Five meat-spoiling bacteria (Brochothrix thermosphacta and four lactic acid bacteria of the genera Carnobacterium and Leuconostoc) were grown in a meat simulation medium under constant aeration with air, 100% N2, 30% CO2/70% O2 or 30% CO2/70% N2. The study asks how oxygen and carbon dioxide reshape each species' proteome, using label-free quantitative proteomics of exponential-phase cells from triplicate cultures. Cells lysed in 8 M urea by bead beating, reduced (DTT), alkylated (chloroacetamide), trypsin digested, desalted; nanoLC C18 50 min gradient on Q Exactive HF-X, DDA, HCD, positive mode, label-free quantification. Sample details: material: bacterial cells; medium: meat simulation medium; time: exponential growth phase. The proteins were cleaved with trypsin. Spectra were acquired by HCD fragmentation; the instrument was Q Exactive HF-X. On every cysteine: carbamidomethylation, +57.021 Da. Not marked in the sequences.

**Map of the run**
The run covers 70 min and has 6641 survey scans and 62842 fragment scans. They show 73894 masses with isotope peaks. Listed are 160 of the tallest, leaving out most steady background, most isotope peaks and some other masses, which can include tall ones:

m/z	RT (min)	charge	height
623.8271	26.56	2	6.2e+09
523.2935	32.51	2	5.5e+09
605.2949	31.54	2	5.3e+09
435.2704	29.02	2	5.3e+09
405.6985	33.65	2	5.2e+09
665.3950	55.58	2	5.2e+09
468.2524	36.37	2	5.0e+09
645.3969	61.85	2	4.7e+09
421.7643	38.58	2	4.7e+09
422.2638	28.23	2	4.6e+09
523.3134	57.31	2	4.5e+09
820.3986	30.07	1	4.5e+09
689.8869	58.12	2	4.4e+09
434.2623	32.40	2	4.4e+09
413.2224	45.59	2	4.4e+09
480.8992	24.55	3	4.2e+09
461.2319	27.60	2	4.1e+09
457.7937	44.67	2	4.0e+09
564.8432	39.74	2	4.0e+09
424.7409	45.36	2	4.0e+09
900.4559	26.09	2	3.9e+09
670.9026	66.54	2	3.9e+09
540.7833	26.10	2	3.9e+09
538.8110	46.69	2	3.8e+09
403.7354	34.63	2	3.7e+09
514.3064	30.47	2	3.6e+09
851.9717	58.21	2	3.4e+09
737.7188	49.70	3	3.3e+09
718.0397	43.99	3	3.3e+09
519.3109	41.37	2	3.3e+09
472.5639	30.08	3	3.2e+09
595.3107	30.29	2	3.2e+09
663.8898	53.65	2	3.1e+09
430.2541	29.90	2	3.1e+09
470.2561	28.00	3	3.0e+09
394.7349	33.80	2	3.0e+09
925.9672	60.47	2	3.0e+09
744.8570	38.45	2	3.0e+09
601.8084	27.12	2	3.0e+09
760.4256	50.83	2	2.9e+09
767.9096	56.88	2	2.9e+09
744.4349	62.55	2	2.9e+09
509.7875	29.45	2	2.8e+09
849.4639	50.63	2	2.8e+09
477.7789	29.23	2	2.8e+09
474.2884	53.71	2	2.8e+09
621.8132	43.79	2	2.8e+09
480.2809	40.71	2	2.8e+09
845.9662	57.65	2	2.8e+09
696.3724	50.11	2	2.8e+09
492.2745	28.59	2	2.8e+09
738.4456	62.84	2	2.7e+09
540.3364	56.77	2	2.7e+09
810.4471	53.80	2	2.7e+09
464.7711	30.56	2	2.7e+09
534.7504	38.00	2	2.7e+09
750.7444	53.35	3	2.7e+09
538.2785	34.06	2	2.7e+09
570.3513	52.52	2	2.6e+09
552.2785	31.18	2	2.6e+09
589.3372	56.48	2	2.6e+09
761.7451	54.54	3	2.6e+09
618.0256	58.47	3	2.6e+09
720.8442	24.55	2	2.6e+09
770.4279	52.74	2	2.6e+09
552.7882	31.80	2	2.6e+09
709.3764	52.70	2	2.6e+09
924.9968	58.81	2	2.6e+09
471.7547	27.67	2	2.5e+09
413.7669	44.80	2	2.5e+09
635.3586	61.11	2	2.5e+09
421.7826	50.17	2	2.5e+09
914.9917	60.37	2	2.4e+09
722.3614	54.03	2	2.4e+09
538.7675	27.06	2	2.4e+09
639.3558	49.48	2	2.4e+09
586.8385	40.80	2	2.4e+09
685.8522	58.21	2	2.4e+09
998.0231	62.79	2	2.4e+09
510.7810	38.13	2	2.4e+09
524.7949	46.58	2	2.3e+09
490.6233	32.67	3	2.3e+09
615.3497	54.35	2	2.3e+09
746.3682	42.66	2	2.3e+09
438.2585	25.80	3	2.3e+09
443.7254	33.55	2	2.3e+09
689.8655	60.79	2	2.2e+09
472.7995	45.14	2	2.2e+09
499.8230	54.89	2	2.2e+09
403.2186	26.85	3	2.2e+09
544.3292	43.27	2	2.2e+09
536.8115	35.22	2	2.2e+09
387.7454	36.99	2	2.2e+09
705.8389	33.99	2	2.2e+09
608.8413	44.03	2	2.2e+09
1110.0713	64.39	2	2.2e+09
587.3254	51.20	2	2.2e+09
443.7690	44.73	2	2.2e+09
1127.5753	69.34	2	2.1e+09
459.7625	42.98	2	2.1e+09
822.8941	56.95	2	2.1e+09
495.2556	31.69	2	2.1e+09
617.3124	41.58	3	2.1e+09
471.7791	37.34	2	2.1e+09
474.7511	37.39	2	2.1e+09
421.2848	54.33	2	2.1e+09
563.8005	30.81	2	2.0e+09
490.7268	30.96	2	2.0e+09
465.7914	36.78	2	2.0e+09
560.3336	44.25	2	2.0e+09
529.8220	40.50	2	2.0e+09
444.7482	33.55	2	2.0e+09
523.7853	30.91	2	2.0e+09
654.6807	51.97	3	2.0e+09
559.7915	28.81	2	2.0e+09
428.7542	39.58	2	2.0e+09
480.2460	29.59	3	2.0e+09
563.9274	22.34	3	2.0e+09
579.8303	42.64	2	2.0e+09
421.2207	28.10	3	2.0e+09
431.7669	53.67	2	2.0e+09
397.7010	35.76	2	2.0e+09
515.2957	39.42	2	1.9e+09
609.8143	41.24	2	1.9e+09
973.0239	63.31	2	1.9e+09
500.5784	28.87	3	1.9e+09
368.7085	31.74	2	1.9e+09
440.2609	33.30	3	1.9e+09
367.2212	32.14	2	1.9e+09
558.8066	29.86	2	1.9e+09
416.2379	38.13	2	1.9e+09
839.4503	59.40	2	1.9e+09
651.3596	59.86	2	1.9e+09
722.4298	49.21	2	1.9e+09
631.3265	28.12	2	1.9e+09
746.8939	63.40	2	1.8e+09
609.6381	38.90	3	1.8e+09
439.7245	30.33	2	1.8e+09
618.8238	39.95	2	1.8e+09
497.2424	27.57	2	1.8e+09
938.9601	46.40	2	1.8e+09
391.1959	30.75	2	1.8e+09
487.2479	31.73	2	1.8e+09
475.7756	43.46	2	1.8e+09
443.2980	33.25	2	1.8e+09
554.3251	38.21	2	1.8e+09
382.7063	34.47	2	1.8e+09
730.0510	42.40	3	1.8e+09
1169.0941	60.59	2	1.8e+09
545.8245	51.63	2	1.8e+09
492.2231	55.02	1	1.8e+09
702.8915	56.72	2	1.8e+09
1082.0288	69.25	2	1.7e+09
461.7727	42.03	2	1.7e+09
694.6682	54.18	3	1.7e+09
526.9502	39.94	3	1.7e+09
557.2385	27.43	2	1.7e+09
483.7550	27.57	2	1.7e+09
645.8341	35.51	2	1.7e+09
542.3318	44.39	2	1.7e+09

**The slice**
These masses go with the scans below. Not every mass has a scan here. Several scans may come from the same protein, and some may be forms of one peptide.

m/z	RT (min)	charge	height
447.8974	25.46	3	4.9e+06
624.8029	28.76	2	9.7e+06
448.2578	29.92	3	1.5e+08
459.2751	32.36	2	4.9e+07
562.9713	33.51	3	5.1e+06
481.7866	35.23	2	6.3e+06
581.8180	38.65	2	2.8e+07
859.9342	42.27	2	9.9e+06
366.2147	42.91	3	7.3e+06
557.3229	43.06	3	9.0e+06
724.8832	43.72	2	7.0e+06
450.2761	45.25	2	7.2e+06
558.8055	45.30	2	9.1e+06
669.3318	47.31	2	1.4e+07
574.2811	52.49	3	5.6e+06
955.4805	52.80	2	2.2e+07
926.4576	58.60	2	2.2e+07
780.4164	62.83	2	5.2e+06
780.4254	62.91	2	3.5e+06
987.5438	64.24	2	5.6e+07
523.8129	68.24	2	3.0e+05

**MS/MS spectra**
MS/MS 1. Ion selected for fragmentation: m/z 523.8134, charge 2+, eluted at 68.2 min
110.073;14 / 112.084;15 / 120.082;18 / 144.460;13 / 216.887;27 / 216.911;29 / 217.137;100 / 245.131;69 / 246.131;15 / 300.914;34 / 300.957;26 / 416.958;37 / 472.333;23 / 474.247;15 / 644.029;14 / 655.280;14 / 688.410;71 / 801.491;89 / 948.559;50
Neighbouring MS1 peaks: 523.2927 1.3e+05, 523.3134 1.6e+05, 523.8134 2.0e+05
Peak assignments: none made
Ranked matches: none found

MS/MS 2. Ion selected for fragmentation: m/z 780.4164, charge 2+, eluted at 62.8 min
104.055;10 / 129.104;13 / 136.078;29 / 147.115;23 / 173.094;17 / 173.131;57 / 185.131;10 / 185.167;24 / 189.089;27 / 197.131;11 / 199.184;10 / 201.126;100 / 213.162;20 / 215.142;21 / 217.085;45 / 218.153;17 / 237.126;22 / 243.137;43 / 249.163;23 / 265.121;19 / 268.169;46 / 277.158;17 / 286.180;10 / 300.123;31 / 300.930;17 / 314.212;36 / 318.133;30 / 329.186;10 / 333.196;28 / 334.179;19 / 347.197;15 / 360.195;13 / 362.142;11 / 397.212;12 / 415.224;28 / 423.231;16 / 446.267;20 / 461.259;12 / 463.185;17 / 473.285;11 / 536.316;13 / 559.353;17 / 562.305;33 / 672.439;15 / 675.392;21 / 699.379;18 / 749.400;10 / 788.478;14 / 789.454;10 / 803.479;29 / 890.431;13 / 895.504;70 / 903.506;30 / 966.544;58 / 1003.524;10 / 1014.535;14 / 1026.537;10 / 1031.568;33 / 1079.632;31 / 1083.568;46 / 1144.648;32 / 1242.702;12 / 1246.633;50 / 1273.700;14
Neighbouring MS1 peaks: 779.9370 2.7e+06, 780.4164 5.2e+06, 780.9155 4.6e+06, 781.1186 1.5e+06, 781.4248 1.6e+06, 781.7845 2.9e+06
Peak assignments: immonium M at 104.055; y1-H2O+ at 129.104; immonium Y at 136.078; y1+ at 147.115; a2+ at 173.131; b2+ at 201.126; b3+ at 314.212; internal IYG at 334.179; internal PVY at 360.195; y3+ at 423.231; internal PVYL at 473.285; y4+ at 536.316; y5+ at 699.379; internal PVYLFE at 749.400; y7+ at 895.504; y8+ at 1026.537; y9+ at 1083.568; y10+ at 1246.633
Ranked matches:
* SLIYGMPVYLFEK	90%
From: 2-succinylbenzoate--CoA ligase (menE, A0AAW9JVI8)
Likely interfering peptide: ATLELQDILTQWK, charge 2, m/z 779.94; its peaks: b2+ at 173.094; b3+ at 286.180; y2+ at 333.196; b4+ at 415.224; y3+ at 461.259; y4+ at 562.305; y5+ at 675.392; y6+ at 788.478; y7+ at 903.506; y8+ at 1031.568; y9+ at 1144.648; y10+ at 1273.700

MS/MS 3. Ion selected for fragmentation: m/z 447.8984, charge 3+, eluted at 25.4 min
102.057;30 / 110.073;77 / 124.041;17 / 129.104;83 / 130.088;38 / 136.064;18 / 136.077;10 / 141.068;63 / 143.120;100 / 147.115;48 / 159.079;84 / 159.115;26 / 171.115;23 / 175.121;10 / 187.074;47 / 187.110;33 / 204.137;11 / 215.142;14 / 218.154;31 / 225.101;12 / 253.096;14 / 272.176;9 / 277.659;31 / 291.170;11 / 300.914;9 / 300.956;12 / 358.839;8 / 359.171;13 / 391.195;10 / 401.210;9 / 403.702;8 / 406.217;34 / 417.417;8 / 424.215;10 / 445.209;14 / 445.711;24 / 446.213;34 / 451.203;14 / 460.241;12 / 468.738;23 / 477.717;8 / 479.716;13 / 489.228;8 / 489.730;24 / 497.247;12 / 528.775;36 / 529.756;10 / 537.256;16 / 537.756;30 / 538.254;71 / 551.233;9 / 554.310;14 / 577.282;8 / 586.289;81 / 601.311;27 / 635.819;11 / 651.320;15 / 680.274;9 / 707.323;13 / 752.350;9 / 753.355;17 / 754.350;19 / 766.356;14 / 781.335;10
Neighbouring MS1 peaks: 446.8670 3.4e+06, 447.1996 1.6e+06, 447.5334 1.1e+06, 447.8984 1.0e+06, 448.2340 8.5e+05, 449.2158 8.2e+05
Peak assignments: none made
Ranked matches: unknown

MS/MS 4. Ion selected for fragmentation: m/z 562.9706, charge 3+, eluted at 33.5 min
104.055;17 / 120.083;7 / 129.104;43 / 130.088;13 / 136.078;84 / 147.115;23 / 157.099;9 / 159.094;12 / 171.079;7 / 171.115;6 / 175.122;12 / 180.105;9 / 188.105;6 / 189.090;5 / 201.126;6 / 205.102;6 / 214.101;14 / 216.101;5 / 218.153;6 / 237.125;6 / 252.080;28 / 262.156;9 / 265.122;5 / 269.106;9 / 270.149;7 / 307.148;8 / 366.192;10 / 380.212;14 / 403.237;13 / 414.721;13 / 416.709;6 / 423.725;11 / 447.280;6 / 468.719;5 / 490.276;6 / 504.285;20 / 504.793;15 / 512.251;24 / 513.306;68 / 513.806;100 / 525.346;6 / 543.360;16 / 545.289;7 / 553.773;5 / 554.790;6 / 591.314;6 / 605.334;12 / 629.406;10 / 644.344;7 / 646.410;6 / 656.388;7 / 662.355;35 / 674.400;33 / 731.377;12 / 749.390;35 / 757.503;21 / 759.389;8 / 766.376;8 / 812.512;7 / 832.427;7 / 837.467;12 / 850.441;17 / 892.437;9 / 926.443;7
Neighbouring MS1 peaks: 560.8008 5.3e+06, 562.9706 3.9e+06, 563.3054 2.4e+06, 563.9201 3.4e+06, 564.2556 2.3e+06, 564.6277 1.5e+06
Peak assignments: immonium M at 104.055; y1-H2O+ at 129.104; y1-NH3+ at 130.088; immonium Y at 136.078; y1+ at 147.115; internal TS-H2O at 171.079; internal TS at 189.090; y2-NH3+ at 201.126; y2+ at 218.153; internal YT-CO at 237.125; internal YT at 265.122; y8-H2O++ at 366.192; y4+ at 403.237; y5+ at 504.285; b5-H2O+ at 525.346; b5+ at 543.360; y6+ at 605.334; y7-H2O+ at 644.344; b6-H2O+ at 656.388; y7+ at 662.355; b6+ at 674.400; y8-H2O+ at 731.377; y8+ at 749.390; y9-H2O+ at 832.427; b7+ at 837.467; y9+ at 850.441
Ranked matches:
* KVTTIMYTSGTTGQAK	99%
From: 2-succinylbenzoate--CoA ligase (menE, A0AAW9JVI8)

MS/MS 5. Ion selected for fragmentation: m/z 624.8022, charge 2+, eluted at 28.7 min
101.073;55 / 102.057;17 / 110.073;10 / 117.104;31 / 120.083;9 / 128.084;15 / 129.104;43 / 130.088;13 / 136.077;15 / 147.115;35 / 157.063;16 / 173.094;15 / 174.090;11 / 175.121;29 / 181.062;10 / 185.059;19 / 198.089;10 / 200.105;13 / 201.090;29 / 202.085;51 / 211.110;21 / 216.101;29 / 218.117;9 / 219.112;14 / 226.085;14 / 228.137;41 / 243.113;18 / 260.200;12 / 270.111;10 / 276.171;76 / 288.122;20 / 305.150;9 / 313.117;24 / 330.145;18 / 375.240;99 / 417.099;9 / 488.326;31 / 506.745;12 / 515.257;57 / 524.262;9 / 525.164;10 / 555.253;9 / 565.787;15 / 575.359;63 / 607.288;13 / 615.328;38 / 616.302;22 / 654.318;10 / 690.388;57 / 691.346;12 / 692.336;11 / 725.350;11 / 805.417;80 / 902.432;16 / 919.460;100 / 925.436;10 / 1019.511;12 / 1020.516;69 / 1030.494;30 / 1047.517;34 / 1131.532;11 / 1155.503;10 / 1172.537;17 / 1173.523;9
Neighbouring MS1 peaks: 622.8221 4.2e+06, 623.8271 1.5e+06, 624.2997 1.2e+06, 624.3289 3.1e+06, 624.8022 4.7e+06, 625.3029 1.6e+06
Peak assignments: immonium Q at 101.073; a2+ at 174.090; y1+ at 175.121; b2-NH3+ at 185.059; b2+ at 202.085; internal NQ at 243.113; y2+ at 276.171; b3-NH3+ at 313.117; b3+ at 330.145; y3+ at 375.240; y4+ at 488.326; y9-H2O++ at 515.257; y9++ at 524.262; y5+ at 575.359; y6+ at 690.388; y7+ at 805.417; y8-NH3+ at 902.432; y8+ at 919.460; y9-NH3+ at 1030.494; y9+ at 1047.517
Ranked matches:
* SNQNDDSIVTR	99%
From: ComEC/Rec2 family competence protein (RAK27_07530, A0AAW9JTB1)

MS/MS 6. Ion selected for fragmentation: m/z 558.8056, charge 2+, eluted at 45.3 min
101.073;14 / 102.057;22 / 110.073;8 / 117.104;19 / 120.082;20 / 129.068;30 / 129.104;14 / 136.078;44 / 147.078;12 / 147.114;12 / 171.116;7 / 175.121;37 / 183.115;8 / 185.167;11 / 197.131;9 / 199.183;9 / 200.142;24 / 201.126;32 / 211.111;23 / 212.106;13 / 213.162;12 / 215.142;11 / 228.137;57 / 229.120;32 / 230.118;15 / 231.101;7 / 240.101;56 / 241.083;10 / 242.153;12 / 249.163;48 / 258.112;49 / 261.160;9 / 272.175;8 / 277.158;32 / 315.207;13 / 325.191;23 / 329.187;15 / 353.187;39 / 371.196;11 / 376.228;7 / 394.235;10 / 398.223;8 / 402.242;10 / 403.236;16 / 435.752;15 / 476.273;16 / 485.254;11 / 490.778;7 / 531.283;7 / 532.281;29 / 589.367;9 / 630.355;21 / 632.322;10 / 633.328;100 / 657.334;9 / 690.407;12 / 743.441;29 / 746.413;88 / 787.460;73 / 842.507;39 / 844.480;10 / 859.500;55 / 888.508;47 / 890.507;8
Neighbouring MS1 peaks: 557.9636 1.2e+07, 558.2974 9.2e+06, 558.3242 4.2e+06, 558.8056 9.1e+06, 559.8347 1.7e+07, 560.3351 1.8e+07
Peak assignments: immonium Q at 101.073; a1+ at 102.057; y1+ at 175.121; a2+ at 230.118; b2-H2O+ at 240.101; b2-NH3+ at 241.083; b2+ at 258.112; b3-H2O+ at 353.187; b3+ at 371.196; y3+ at 403.236; y4+ at 532.281; y5+ at 633.328; y6+ at 746.413; y7+ at 859.500
Ranked matches:
* EQILTELDR	99%
From: YitT family protein (RAK27_16520, A0AAW9K7T4)

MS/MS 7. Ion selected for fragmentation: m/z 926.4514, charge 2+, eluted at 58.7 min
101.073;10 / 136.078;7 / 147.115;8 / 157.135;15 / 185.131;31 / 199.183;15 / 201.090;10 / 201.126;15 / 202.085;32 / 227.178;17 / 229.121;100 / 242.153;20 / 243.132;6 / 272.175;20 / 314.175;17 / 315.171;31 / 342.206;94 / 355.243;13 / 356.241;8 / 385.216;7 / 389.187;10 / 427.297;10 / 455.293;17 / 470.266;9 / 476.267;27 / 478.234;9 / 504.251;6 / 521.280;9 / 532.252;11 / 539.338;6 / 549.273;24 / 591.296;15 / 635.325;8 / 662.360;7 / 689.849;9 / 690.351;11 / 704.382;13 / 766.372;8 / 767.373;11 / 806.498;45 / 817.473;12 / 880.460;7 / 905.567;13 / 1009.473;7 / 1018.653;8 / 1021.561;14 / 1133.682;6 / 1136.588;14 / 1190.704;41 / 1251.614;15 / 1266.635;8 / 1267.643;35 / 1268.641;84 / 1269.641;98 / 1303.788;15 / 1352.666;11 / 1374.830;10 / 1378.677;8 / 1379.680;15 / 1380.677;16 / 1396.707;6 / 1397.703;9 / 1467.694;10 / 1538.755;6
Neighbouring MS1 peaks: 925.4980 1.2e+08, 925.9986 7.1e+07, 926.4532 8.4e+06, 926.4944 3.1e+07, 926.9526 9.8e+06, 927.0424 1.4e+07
Peak assignments: none made
Ranked matches: no confident match

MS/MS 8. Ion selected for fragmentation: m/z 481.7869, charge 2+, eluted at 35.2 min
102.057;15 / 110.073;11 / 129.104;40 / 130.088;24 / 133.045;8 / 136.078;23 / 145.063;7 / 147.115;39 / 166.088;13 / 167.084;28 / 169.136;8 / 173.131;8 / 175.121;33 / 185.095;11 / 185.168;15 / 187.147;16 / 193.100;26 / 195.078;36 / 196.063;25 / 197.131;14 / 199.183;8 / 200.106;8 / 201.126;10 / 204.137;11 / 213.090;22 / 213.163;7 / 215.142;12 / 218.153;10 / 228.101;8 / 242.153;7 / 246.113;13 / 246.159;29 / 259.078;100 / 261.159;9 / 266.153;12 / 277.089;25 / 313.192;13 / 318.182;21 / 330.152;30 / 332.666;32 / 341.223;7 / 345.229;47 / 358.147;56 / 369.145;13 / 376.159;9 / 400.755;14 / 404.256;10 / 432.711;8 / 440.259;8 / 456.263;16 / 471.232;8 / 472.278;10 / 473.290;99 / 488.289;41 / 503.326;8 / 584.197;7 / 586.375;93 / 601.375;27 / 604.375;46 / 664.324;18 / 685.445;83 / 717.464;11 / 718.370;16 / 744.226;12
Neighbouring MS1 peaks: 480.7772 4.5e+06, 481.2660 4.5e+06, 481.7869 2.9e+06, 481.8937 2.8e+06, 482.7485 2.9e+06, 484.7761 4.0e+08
Peak assignments: y1-H2O+ at 129.104; y1-NH3+ at 130.088; b2+ at 145.063; y1+ at 147.115; y2-NH3+ at 201.126; y2+ at 218.153; b3-H2O+ at 228.101; b3+ at 246.113; y8-H2O++ at 400.755; y4+ at 404.256; y5+ at 503.326; y6+ at 604.375; y7+ at 717.464
Ranked matches:
* SGTITVSVAK	90%
From: ComEC/Rec2 family competence protein (RAK27_07530, A0AAW9JTB1)
Likely interfering peptide: EM[Oxidation]VLQVAR, charge 2, m/z 481.27; its peaks: y1+ at 175.121; y2+ at 246.159; b2+ at 277.089; y3+ at 345.229; b3+ at 376.159; y4+ at 473.290; y5+ at 586.375; y6+ at 685.445

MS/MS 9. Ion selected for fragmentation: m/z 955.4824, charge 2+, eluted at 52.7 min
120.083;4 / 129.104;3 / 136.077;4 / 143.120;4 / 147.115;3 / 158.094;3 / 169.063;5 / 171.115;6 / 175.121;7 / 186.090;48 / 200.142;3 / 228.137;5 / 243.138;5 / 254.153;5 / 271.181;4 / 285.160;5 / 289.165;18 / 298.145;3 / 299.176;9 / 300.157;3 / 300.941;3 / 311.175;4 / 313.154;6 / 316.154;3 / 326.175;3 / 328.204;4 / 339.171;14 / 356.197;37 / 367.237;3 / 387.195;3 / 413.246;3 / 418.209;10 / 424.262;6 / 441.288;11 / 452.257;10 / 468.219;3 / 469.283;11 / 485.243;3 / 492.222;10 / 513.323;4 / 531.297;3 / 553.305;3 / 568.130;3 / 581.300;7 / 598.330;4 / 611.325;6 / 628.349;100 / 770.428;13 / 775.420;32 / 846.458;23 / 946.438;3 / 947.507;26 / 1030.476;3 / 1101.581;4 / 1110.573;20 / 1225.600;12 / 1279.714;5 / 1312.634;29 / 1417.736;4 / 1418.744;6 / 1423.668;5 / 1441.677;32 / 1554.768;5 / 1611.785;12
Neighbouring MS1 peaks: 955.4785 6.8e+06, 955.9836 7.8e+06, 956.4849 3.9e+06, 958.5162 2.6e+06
Peak assignments: immonium F at 120.083; immonium Y at 136.077; internal IG-CO at 143.120; a2+ at 158.094; b2-NH3+ at 169.063; internal IG at 171.115; y1+ at 175.121; b2+ at 186.090; internal NI-CO at 200.142; internal NI at 228.137; internal IE at 243.138; a3+ at 271.181; internal NIG at 285.160; y2+ at 289.165; b3+ at 299.176; internal GIE at 300.157; a4+ at 328.204; b4-NH3+ at 339.171; b4+ at 356.197; internal GIES at 387.195; internal IGIE at 413.246; y3+ at 418.209; a5+ at 441.288; b5-NH3+ at 452.257; b5+ at 469.283; y4+ at 531.297; b6-NH3+ at 581.300; b6+ at 598.330; y5-NH3+ at 611.325; y5+ at 628.349; y6+ at 775.420; y7+ at 846.458; y8+ at 947.507; y9+ at 1110.573; y10+ at 1225.600; y11+ at 1312.634; y12-H2O+ at 1423.668; y12+ at 1441.677; y13+ at 1554.768; y14+ at 1611.785
Ranked matches:
* ANIGIESDYTAFPIENR	99%
From: Global transcriptional regulator CodY (codY, A0AAW9K762)

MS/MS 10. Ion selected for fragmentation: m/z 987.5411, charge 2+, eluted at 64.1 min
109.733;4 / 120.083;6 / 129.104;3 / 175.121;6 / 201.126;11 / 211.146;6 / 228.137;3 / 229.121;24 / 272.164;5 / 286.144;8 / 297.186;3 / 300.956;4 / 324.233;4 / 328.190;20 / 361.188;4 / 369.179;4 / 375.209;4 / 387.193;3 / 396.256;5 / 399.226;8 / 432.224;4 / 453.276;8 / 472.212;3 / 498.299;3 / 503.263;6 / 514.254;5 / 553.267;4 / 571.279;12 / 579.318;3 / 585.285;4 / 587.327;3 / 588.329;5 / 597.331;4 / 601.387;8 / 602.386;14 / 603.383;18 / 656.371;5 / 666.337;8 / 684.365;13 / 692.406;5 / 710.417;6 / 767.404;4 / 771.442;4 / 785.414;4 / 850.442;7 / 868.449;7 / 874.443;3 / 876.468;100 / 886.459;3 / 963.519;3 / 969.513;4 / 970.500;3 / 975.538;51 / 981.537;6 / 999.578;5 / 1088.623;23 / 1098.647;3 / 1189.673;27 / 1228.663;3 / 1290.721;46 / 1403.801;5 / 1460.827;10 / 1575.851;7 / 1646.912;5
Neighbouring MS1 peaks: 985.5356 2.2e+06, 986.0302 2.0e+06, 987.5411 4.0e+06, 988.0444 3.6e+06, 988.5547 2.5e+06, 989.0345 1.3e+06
Peak assignments: y1+ at 175.121; a2+ at 201.126; internal PI at 211.146; b2+ at 229.121; internal GLT at 272.164; internal VAD at 286.144; b3+ at 328.190; y3+ at 361.188; internal DGLT at 387.193; b4+ at 399.226; y4+ at 432.224; y5+ at 503.263; b5+ at 514.254; b6-H2O+ at 553.267; b6+ at 571.279; a7+ at 656.371; b7+ at 684.365; b8-H2O+ at 767.404; b8+ at 785.414; b9-H2O+ at 868.449; y8+ at 876.468; b9+ at 886.459; y9+ at 975.538; b10-H2O+ at 981.537; y10+ at 1088.623; y11+ at 1189.673; y12+ at 1290.721; y13+ at 1403.801; y14+ at 1460.827; y15+ at 1575.851
Ranked matches:
* DLVADGLTTLVPIYAAGER	99%
From: Global transcriptional regulator CodY (codY, A0AAW9K762)

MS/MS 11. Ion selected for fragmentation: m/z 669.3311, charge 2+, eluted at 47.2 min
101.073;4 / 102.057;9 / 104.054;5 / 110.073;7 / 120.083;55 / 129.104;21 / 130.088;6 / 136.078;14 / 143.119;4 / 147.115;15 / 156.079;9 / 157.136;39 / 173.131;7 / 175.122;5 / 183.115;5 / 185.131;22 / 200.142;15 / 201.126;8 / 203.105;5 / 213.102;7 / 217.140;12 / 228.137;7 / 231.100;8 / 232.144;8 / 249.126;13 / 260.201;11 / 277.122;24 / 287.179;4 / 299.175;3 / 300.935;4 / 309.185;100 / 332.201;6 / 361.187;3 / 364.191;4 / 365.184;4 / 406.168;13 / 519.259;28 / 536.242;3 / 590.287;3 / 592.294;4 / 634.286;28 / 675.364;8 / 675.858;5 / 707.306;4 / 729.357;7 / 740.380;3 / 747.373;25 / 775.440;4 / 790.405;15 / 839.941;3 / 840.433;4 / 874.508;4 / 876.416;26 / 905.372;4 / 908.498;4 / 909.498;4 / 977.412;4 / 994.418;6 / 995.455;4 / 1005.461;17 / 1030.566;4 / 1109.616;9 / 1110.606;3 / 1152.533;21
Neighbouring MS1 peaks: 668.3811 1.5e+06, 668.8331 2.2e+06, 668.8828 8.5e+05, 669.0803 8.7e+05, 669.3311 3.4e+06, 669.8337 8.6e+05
Peak assignments: immonium E at 102.057; immonium F at 120.083; a2+ at 157.136; y1+ at 175.122; b2+ at 185.131; internal TE-CO at 203.105; internal TE at 231.100; y2+ at 232.144; internal FE-CO at 249.126; internal FE at 277.122; b3+ at 332.201; y3+ at 361.187; y7-H2O++ at 365.184; internal FEE at 406.168; y5+ at 519.259; b5+ at 590.287; y6+ at 634.286; y7-H2O+ at 729.357; y7+ at 747.373; y8+ at 876.416; y9+ at 1005.461; y10+ at 1152.533
Ranked matches:
* AIFEELDGTEGR via the M+1 peak	99%
From: Global transcriptional regulator CodY (codY, A0AAW9K762)

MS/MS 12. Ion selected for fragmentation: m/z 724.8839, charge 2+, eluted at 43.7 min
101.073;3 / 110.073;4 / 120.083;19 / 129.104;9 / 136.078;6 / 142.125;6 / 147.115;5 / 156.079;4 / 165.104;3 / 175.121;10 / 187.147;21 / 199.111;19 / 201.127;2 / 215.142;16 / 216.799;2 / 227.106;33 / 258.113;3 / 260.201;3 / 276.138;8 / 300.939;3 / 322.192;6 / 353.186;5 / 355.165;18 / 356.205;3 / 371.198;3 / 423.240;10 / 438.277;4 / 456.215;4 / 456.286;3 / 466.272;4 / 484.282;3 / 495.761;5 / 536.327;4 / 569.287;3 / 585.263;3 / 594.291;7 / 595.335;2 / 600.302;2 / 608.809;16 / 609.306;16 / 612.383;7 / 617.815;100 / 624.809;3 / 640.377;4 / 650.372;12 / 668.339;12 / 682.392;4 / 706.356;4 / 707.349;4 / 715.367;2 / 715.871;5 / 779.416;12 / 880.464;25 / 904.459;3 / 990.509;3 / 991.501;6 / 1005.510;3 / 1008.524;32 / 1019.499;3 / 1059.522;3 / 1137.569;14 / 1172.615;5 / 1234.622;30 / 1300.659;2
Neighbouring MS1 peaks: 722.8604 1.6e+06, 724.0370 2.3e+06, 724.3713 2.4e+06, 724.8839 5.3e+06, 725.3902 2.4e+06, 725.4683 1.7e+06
Peak assignments: immonium Q at 101.073; immonium F at 120.083; y1+ at 175.121; a2+ at 187.147; internal TP at 199.111; b2+ at 215.142; internal PE at 227.106; internal EQ at 258.113; y2+ at 322.192; internal PEQ at 355.165; y3+ at 423.240; internal TPEQ at 456.215; y8-H2O++ at 495.761; y4+ at 536.327; y9++ at 569.287; internal PEQTE at 585.263; y10-H2O++ at 608.809; y10-NH3++ at 609.306; y10++ at 617.815; y5+ at 650.372; y11++ at 668.339; precursor-H2O++ at 715.871; y6+ at 779.416; y7+ at 880.464; y8-H2O+ at 990.509; y8-NH3+ at 991.501; y8+ at 1008.524; y9+ at 1137.569; y10+ at 1234.622
Ranked matches:
* ITPEQTENLTFR	99%
From: ComEC/Rec2 family competence protein (RAK27_07530, A0AAW9JTB1)

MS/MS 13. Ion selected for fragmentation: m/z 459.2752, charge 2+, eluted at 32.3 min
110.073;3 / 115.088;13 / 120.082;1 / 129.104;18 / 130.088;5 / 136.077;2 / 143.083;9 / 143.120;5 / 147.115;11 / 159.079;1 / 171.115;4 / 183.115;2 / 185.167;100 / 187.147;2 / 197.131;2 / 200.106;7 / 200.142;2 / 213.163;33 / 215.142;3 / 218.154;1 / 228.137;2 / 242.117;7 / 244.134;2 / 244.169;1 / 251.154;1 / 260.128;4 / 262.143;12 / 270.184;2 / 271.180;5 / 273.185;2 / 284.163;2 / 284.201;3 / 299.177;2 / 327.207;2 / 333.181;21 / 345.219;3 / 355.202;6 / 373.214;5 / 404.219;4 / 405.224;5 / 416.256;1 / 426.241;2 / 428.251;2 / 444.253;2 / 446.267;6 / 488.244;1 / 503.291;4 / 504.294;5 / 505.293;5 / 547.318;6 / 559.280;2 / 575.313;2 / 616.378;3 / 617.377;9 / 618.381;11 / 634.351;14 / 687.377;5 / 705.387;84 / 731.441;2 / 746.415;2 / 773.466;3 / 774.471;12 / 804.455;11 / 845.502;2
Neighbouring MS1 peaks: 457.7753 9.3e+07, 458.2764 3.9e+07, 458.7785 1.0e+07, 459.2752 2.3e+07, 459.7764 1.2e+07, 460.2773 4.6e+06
Peak assignments: y1-H2O+ at 129.104; y1-NH3+ at 130.088; internal VA-CO at 143.120; y1+ at 147.115; internal AS at 159.079; internal VA at 171.115; a2+ at 185.167; internal TI-CO at 187.147; internal TI-H2O at 197.131; b2+ at 213.163; internal TI at 215.142; internal AST-H2O at 242.117; y2-H2O+ at 244.134; internal AST at 260.128; y2+ at 262.143; b3+ at 284.201; y3+ at 333.181; internal ASTI at 373.214; y4+ at 446.267; y5+ at 547.318; y6+ at 634.351; y7-H2O+ at 687.377; y7+ at 705.387; y8+ at 804.455
Ranked matches:
* LVASTIADK	99%
From: Global transcriptional regulator CodY (codY, A0AAW9K762)

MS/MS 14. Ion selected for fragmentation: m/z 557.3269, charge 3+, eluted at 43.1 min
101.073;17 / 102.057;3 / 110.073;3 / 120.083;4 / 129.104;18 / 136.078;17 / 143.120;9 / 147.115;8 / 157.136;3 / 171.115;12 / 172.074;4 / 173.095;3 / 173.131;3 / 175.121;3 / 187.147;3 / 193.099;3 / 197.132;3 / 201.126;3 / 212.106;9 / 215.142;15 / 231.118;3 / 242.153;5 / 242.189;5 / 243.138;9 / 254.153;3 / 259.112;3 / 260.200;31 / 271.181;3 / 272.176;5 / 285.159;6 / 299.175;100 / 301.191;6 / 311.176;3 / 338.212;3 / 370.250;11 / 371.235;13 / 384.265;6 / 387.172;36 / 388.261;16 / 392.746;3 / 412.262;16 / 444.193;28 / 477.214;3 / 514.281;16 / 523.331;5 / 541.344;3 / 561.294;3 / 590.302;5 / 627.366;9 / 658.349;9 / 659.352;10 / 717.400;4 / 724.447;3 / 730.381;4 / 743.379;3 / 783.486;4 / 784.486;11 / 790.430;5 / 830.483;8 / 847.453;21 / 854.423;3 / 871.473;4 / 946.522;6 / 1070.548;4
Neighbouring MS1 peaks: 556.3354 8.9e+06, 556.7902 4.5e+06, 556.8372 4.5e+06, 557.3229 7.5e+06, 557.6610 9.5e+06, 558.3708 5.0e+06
Peak assignments: immonium Q at 101.073; immonium Y at 136.078; y1+ at 175.121; b4-NH3++ at 197.132; b2+ at 242.189; b5-NH3++ at 254.153; y2+ at 272.176; b8++ at 412.262; y4+ at 514.281; y5+ at 627.366; b7+ at 724.447; y6+ at 790.430; y7+ at 847.453; y8+ at 946.522
Ranked matches:
* IKAPNVTVGYLNQPR	99%
From: 2-succinylbenzoate--CoA ligase (menE, A0AAW9JVI8)

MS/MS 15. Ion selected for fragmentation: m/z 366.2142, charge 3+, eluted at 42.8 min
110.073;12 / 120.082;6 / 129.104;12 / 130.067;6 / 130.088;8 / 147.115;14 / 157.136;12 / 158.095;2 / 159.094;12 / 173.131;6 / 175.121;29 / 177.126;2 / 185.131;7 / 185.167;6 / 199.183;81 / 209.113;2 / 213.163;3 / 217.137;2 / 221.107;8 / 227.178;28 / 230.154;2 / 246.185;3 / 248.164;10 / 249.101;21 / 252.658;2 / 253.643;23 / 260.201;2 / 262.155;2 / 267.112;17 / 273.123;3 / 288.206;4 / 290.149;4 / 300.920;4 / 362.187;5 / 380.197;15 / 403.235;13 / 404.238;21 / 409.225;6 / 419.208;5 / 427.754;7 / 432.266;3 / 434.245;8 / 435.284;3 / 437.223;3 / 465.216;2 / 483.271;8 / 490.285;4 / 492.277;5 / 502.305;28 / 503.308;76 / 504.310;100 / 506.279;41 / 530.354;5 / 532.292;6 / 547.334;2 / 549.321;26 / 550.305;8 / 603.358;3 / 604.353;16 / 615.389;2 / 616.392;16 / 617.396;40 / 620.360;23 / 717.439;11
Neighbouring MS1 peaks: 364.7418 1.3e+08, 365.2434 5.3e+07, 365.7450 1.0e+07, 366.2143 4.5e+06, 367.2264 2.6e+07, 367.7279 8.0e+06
Peak assignments: immonium H at 110.073; y1-H2O+ at 129.104; y1-NH3+ at 130.088; y1+ at 147.115; immonium W at 159.094; y3-NH3++ at 209.113; y2-H2O+ at 230.154; y2+ at 248.164; b3-H2O+ at 362.187; b3+ at 380.197; y7++ at 427.754; y3+ at 434.245; y8-H2O++ at 483.271; y8++ at 492.277; b5-H2O+ at 532.292; y4+ at 547.334; b5+ at 550.305; y5+ at 604.353; y6+ at 717.439
Ranked matches:
* IEHIGLWTK	99%
From: VOC family protein (RAK27_00220, A0AAW9JXZ6)

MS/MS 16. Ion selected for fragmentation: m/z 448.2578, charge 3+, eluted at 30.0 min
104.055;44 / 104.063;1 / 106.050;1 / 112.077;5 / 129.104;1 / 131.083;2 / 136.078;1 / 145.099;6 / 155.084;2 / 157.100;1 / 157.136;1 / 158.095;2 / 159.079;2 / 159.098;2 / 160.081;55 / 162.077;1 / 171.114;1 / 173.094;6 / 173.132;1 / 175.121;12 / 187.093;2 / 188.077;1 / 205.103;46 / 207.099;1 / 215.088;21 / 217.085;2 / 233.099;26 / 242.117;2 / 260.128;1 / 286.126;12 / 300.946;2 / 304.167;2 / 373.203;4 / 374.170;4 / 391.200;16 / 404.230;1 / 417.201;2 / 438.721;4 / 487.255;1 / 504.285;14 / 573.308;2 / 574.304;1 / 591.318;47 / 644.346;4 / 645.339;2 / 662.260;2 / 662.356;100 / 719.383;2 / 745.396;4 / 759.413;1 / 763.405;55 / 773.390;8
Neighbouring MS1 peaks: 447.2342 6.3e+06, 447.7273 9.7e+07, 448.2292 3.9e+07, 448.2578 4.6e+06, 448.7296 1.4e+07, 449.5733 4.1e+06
Peak assignments: y1-NH3+ at 158.095; y1+ at 175.121; y2+ at 304.167; y3-NH3+ at 374.170; y3+ at 391.200; y4+ at 504.285; y5-H2O+ at 573.308; y5+ at 591.318
Ranked matches:
* [Acetyl]-ITIRPESISER	90%
From: Flavin reductase family protein (CNY62_05595, A0A1D2LNI1, Brochothrix thermosphacta)

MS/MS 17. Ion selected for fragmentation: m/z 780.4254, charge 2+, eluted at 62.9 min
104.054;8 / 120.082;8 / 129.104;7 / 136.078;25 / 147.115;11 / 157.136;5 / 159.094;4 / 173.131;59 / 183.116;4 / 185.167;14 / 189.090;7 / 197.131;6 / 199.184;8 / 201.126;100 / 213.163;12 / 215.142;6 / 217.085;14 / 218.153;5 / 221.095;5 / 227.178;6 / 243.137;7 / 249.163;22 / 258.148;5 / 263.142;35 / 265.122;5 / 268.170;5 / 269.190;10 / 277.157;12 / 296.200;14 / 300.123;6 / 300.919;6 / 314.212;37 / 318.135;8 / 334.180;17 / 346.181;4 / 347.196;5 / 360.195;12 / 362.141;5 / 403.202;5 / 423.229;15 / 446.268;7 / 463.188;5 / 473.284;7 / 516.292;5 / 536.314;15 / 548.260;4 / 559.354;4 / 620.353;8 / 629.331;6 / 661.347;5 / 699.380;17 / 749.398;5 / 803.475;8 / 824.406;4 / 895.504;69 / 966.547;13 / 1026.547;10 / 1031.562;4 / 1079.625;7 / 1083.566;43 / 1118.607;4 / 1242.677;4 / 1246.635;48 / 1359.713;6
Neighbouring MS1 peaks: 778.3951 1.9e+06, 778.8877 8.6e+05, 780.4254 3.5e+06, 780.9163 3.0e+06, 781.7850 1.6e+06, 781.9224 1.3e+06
The same precursor as scan 2 and at about the same time. Recurring here: scan 2's y1+, y3+, y4+, y5+, y7+, y8+, y9+ and y10+.
Peak assignments: immonium M at 104.054; immonium F at 120.082; y1-H2O+ at 129.104; immonium Y at 136.078; y1+ at 147.115; a2+ at 173.131; b2-H2O+ at 183.116; internal PV at 197.131; internal LI-CO at 199.184; b2+ at 201.126; internal YG at 221.095; internal LI at 227.178; internal IY-CO at 249.163; y2-H2O+ at 258.148; internal VY at 263.142; internal IY at 277.157; b3-H2O+ at 296.200; b3+ at 314.212; internal IYG at 334.180; internal PVY at 360.195; y3+ at 423.229; internal PVYL at 473.284; b5-H2O+ at 516.292; y4+ at 536.314; internal PVYLF at 620.353; y5+ at 699.380; internal PVYLFE at 749.398; y7+ at 895.504; y8+ at 1026.547; y9+ at 1083.566; y10+ at 1246.635; y11+ at 1359.713
Ranked matches:
* SLIYGMPVYLFEK	99%
From: 2-succinylbenzoate--CoA ligase (menE, A0AAW9JVI8)

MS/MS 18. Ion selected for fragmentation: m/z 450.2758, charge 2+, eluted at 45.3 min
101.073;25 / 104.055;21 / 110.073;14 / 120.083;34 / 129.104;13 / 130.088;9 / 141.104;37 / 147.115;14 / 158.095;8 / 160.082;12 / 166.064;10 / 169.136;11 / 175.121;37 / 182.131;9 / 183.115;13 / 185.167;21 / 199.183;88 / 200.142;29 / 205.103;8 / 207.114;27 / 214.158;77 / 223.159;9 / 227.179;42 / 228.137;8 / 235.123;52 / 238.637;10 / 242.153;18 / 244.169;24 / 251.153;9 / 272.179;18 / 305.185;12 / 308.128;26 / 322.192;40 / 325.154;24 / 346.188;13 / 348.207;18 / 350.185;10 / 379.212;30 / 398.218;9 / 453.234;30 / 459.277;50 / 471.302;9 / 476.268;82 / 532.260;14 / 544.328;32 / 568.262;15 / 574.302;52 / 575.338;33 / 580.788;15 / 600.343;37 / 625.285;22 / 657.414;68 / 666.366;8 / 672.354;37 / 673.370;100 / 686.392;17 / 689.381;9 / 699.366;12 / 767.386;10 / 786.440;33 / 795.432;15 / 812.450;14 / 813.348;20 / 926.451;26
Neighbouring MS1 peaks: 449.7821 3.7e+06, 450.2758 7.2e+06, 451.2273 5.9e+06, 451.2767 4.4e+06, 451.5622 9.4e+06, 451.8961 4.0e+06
Peak assignments: y1-NH3+ at 158.095; y1+ at 175.121; a2+ at 199.183; b2+ at 227.179; y3+ at 346.188; y4+ at 459.277; y5+ at 574.302; y6+ at 673.370
Ranked matches:
* LLVDLGNR	85%
From: 2-succinylbenzoate--CoA ligase (menE, A0AAW9JVI8)

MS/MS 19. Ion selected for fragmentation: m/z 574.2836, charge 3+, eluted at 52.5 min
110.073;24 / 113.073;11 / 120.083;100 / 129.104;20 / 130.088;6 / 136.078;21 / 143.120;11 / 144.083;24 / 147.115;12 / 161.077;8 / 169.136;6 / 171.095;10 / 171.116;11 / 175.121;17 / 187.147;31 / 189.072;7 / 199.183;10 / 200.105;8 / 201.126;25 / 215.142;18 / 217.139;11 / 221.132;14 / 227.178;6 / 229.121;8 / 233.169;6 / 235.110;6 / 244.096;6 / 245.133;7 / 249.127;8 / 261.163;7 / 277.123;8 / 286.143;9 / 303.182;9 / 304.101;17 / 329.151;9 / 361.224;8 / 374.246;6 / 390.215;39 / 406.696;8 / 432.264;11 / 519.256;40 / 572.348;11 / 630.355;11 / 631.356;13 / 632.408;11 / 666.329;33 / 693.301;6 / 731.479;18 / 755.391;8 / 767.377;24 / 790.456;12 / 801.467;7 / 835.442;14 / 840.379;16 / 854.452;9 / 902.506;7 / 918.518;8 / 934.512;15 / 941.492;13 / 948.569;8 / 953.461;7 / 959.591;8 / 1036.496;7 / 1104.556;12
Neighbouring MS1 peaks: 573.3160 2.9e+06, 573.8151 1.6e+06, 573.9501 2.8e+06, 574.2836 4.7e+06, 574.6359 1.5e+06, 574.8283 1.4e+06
Peak assignments: immonium H at 110.073; immonium F at 120.083; immonium Y at 136.078; y1+ at 175.121; y3+ at 303.182; y4+ at 390.215; y5+ at 519.256; y6+ at 666.329; b6+ at 693.301; y7+ at 767.377; b7+ at 840.379; b8+ at 953.461; b9-H2O+ at 1036.496
Ranked matches:
* TGFHSYFLTFESGAR via the M+1 peak	99%
From: VOC family protein (RAK27_00220, A0AAW9JXZ6)

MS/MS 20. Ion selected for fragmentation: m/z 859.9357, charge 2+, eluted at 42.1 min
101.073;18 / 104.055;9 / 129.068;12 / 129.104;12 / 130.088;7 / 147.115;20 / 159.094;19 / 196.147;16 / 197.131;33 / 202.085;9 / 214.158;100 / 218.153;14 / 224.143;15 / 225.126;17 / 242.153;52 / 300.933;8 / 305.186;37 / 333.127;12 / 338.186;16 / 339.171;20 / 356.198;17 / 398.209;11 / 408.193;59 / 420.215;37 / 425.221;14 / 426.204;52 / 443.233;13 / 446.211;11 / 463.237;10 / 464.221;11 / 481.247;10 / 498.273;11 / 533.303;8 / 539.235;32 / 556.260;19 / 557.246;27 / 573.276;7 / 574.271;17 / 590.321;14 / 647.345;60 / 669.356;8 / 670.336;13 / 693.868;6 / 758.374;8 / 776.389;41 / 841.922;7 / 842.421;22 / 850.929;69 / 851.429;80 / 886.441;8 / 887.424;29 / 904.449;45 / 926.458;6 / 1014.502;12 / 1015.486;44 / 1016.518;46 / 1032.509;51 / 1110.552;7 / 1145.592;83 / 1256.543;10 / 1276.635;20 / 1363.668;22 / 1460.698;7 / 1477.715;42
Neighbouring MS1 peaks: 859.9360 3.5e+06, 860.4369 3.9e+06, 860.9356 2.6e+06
Peak assignments: a1+ at 101.073; immonium M at 104.055; y1-H2O+ at 129.104; y1-NH3+ at 130.088; y1+ at 147.115; internal NS at 202.085; a2+ at 214.158; y2+ at 218.153; b2-H2O+ at 224.143; b2-NH3+ at 225.126; b2+ at 242.153; y3+ at 305.186; internal NSM at 333.127; b3-H2O+ at 338.186; b3-NH3+ at 339.171; b3+ at 356.198; y4+ at 420.215; b4-H2O+ at 425.221; b4-NH3+ at 426.204; b4+ at 443.233; internal INSM at 446.211; y5+ at 533.303; b5-H2O+ at 556.260; b5-NH3+ at 557.246; b5+ at 574.271; y6+ at 590.321; y7+ at 647.345; b6-NH3+ at 670.336; y8-H2O+ at 758.374; y8+ at 776.389; precursor-H2O++ at 850.929; precursor-H2O++ isotope at 851.429; y9-H2O+ at 886.441; y9-NH3+ at 887.424; y9+ at 904.449; b8-NH3+ at 926.458; y10-H2O+ at 1014.502; y10-NH3+ at 1015.486; y10+ at 1032.509; y11+ at 1145.592; y12+ at 1276.635; y13+ at 1363.668; y14-NH3+ at 1460.698; y14+ at 1477.715
Ranked matches:
* QINSMLQQEGGIDSAK	99%
From: Global transcriptional regulator CodY (codY, A0AAW9K762)

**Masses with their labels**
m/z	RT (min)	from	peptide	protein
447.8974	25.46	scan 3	not assigned	-
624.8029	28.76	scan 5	SNQNDDSIVTR	ComEC/Rec2 family competence protein (A0AAW9JTB1)
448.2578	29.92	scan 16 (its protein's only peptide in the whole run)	[Acetyl]-ITIRPESISER	Flavin reductase family protein (A0A1D2LNI1) (rests on one peptide)
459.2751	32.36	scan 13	LVASTIADK	codY
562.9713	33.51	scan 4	KVTTIMYTSGTTGQAK	menE
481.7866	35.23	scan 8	SGTITVSVAK	ComEC/Rec2 family competence protein (A0AAW9JTB1)
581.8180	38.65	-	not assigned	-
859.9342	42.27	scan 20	QINSMLQQEGGIDSAK	codY
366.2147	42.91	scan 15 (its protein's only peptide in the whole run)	IEHIGLWTK	VOC family protein (A0AAW9JXZ6) (rests on one peptide)
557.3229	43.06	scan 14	IKAPNVTVGYLNQPR	menE
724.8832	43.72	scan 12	ITPEQTENLTFR	ComEC/Rec2 family competence protein (A0AAW9JTB1)
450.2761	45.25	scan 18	LLVDLGNR	menE
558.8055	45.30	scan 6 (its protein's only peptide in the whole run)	EQILTELDR	YitT family protein (A0AAW9K7T4) (rests on one peptide)
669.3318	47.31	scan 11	AIFEELDGTEGR via the M+1 peak	codY
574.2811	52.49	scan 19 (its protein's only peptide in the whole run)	TGFHSYFLTFESGAR via the M+1 peak	VOC family protein (A0AAW9JXZ6) (rests on one peptide)
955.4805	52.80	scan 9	ANIGIESDYTAFPIENR	codY
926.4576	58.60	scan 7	not assigned	-
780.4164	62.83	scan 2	SLIYGMPVYLFEK	menE
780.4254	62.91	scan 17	SLIYGMPVYLFEK	menE
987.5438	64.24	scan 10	DLVADGLTTLVPIYAAGER	codY
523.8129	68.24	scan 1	not assigned	-

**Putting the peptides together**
- Scans 2, 4, 14, 17 and 18: 4 peptides of 2-succinylbenzoate--CoA ligase (menE, A0AAW9JVI8). These scans cover residues 146-161, 207-219, 247-254 and 342-356 of its 480 residues.
- Scans 5, 8 and 12: 3 peptides of ComEC/Rec2 family competence protein (RAK27_07530, A0AAW9JTB1). These scans cover residues 72-83, 212-222 and 314-323 of its 333 residues.
- Scans 9, 10, 11, 13 and 20: 5 peptides of Global transcriptional regulator CodY (codY, A0AAW9K762). These scans cover residues 10-25, 97-132 and 199-219 of its 269 residues.
- Scans 15 and 19: 2 peptides of VOC family protein (RAK27_00220, A0AAW9JXZ6). These scans cover residues 3-11 and 37-51 of its 127 residues.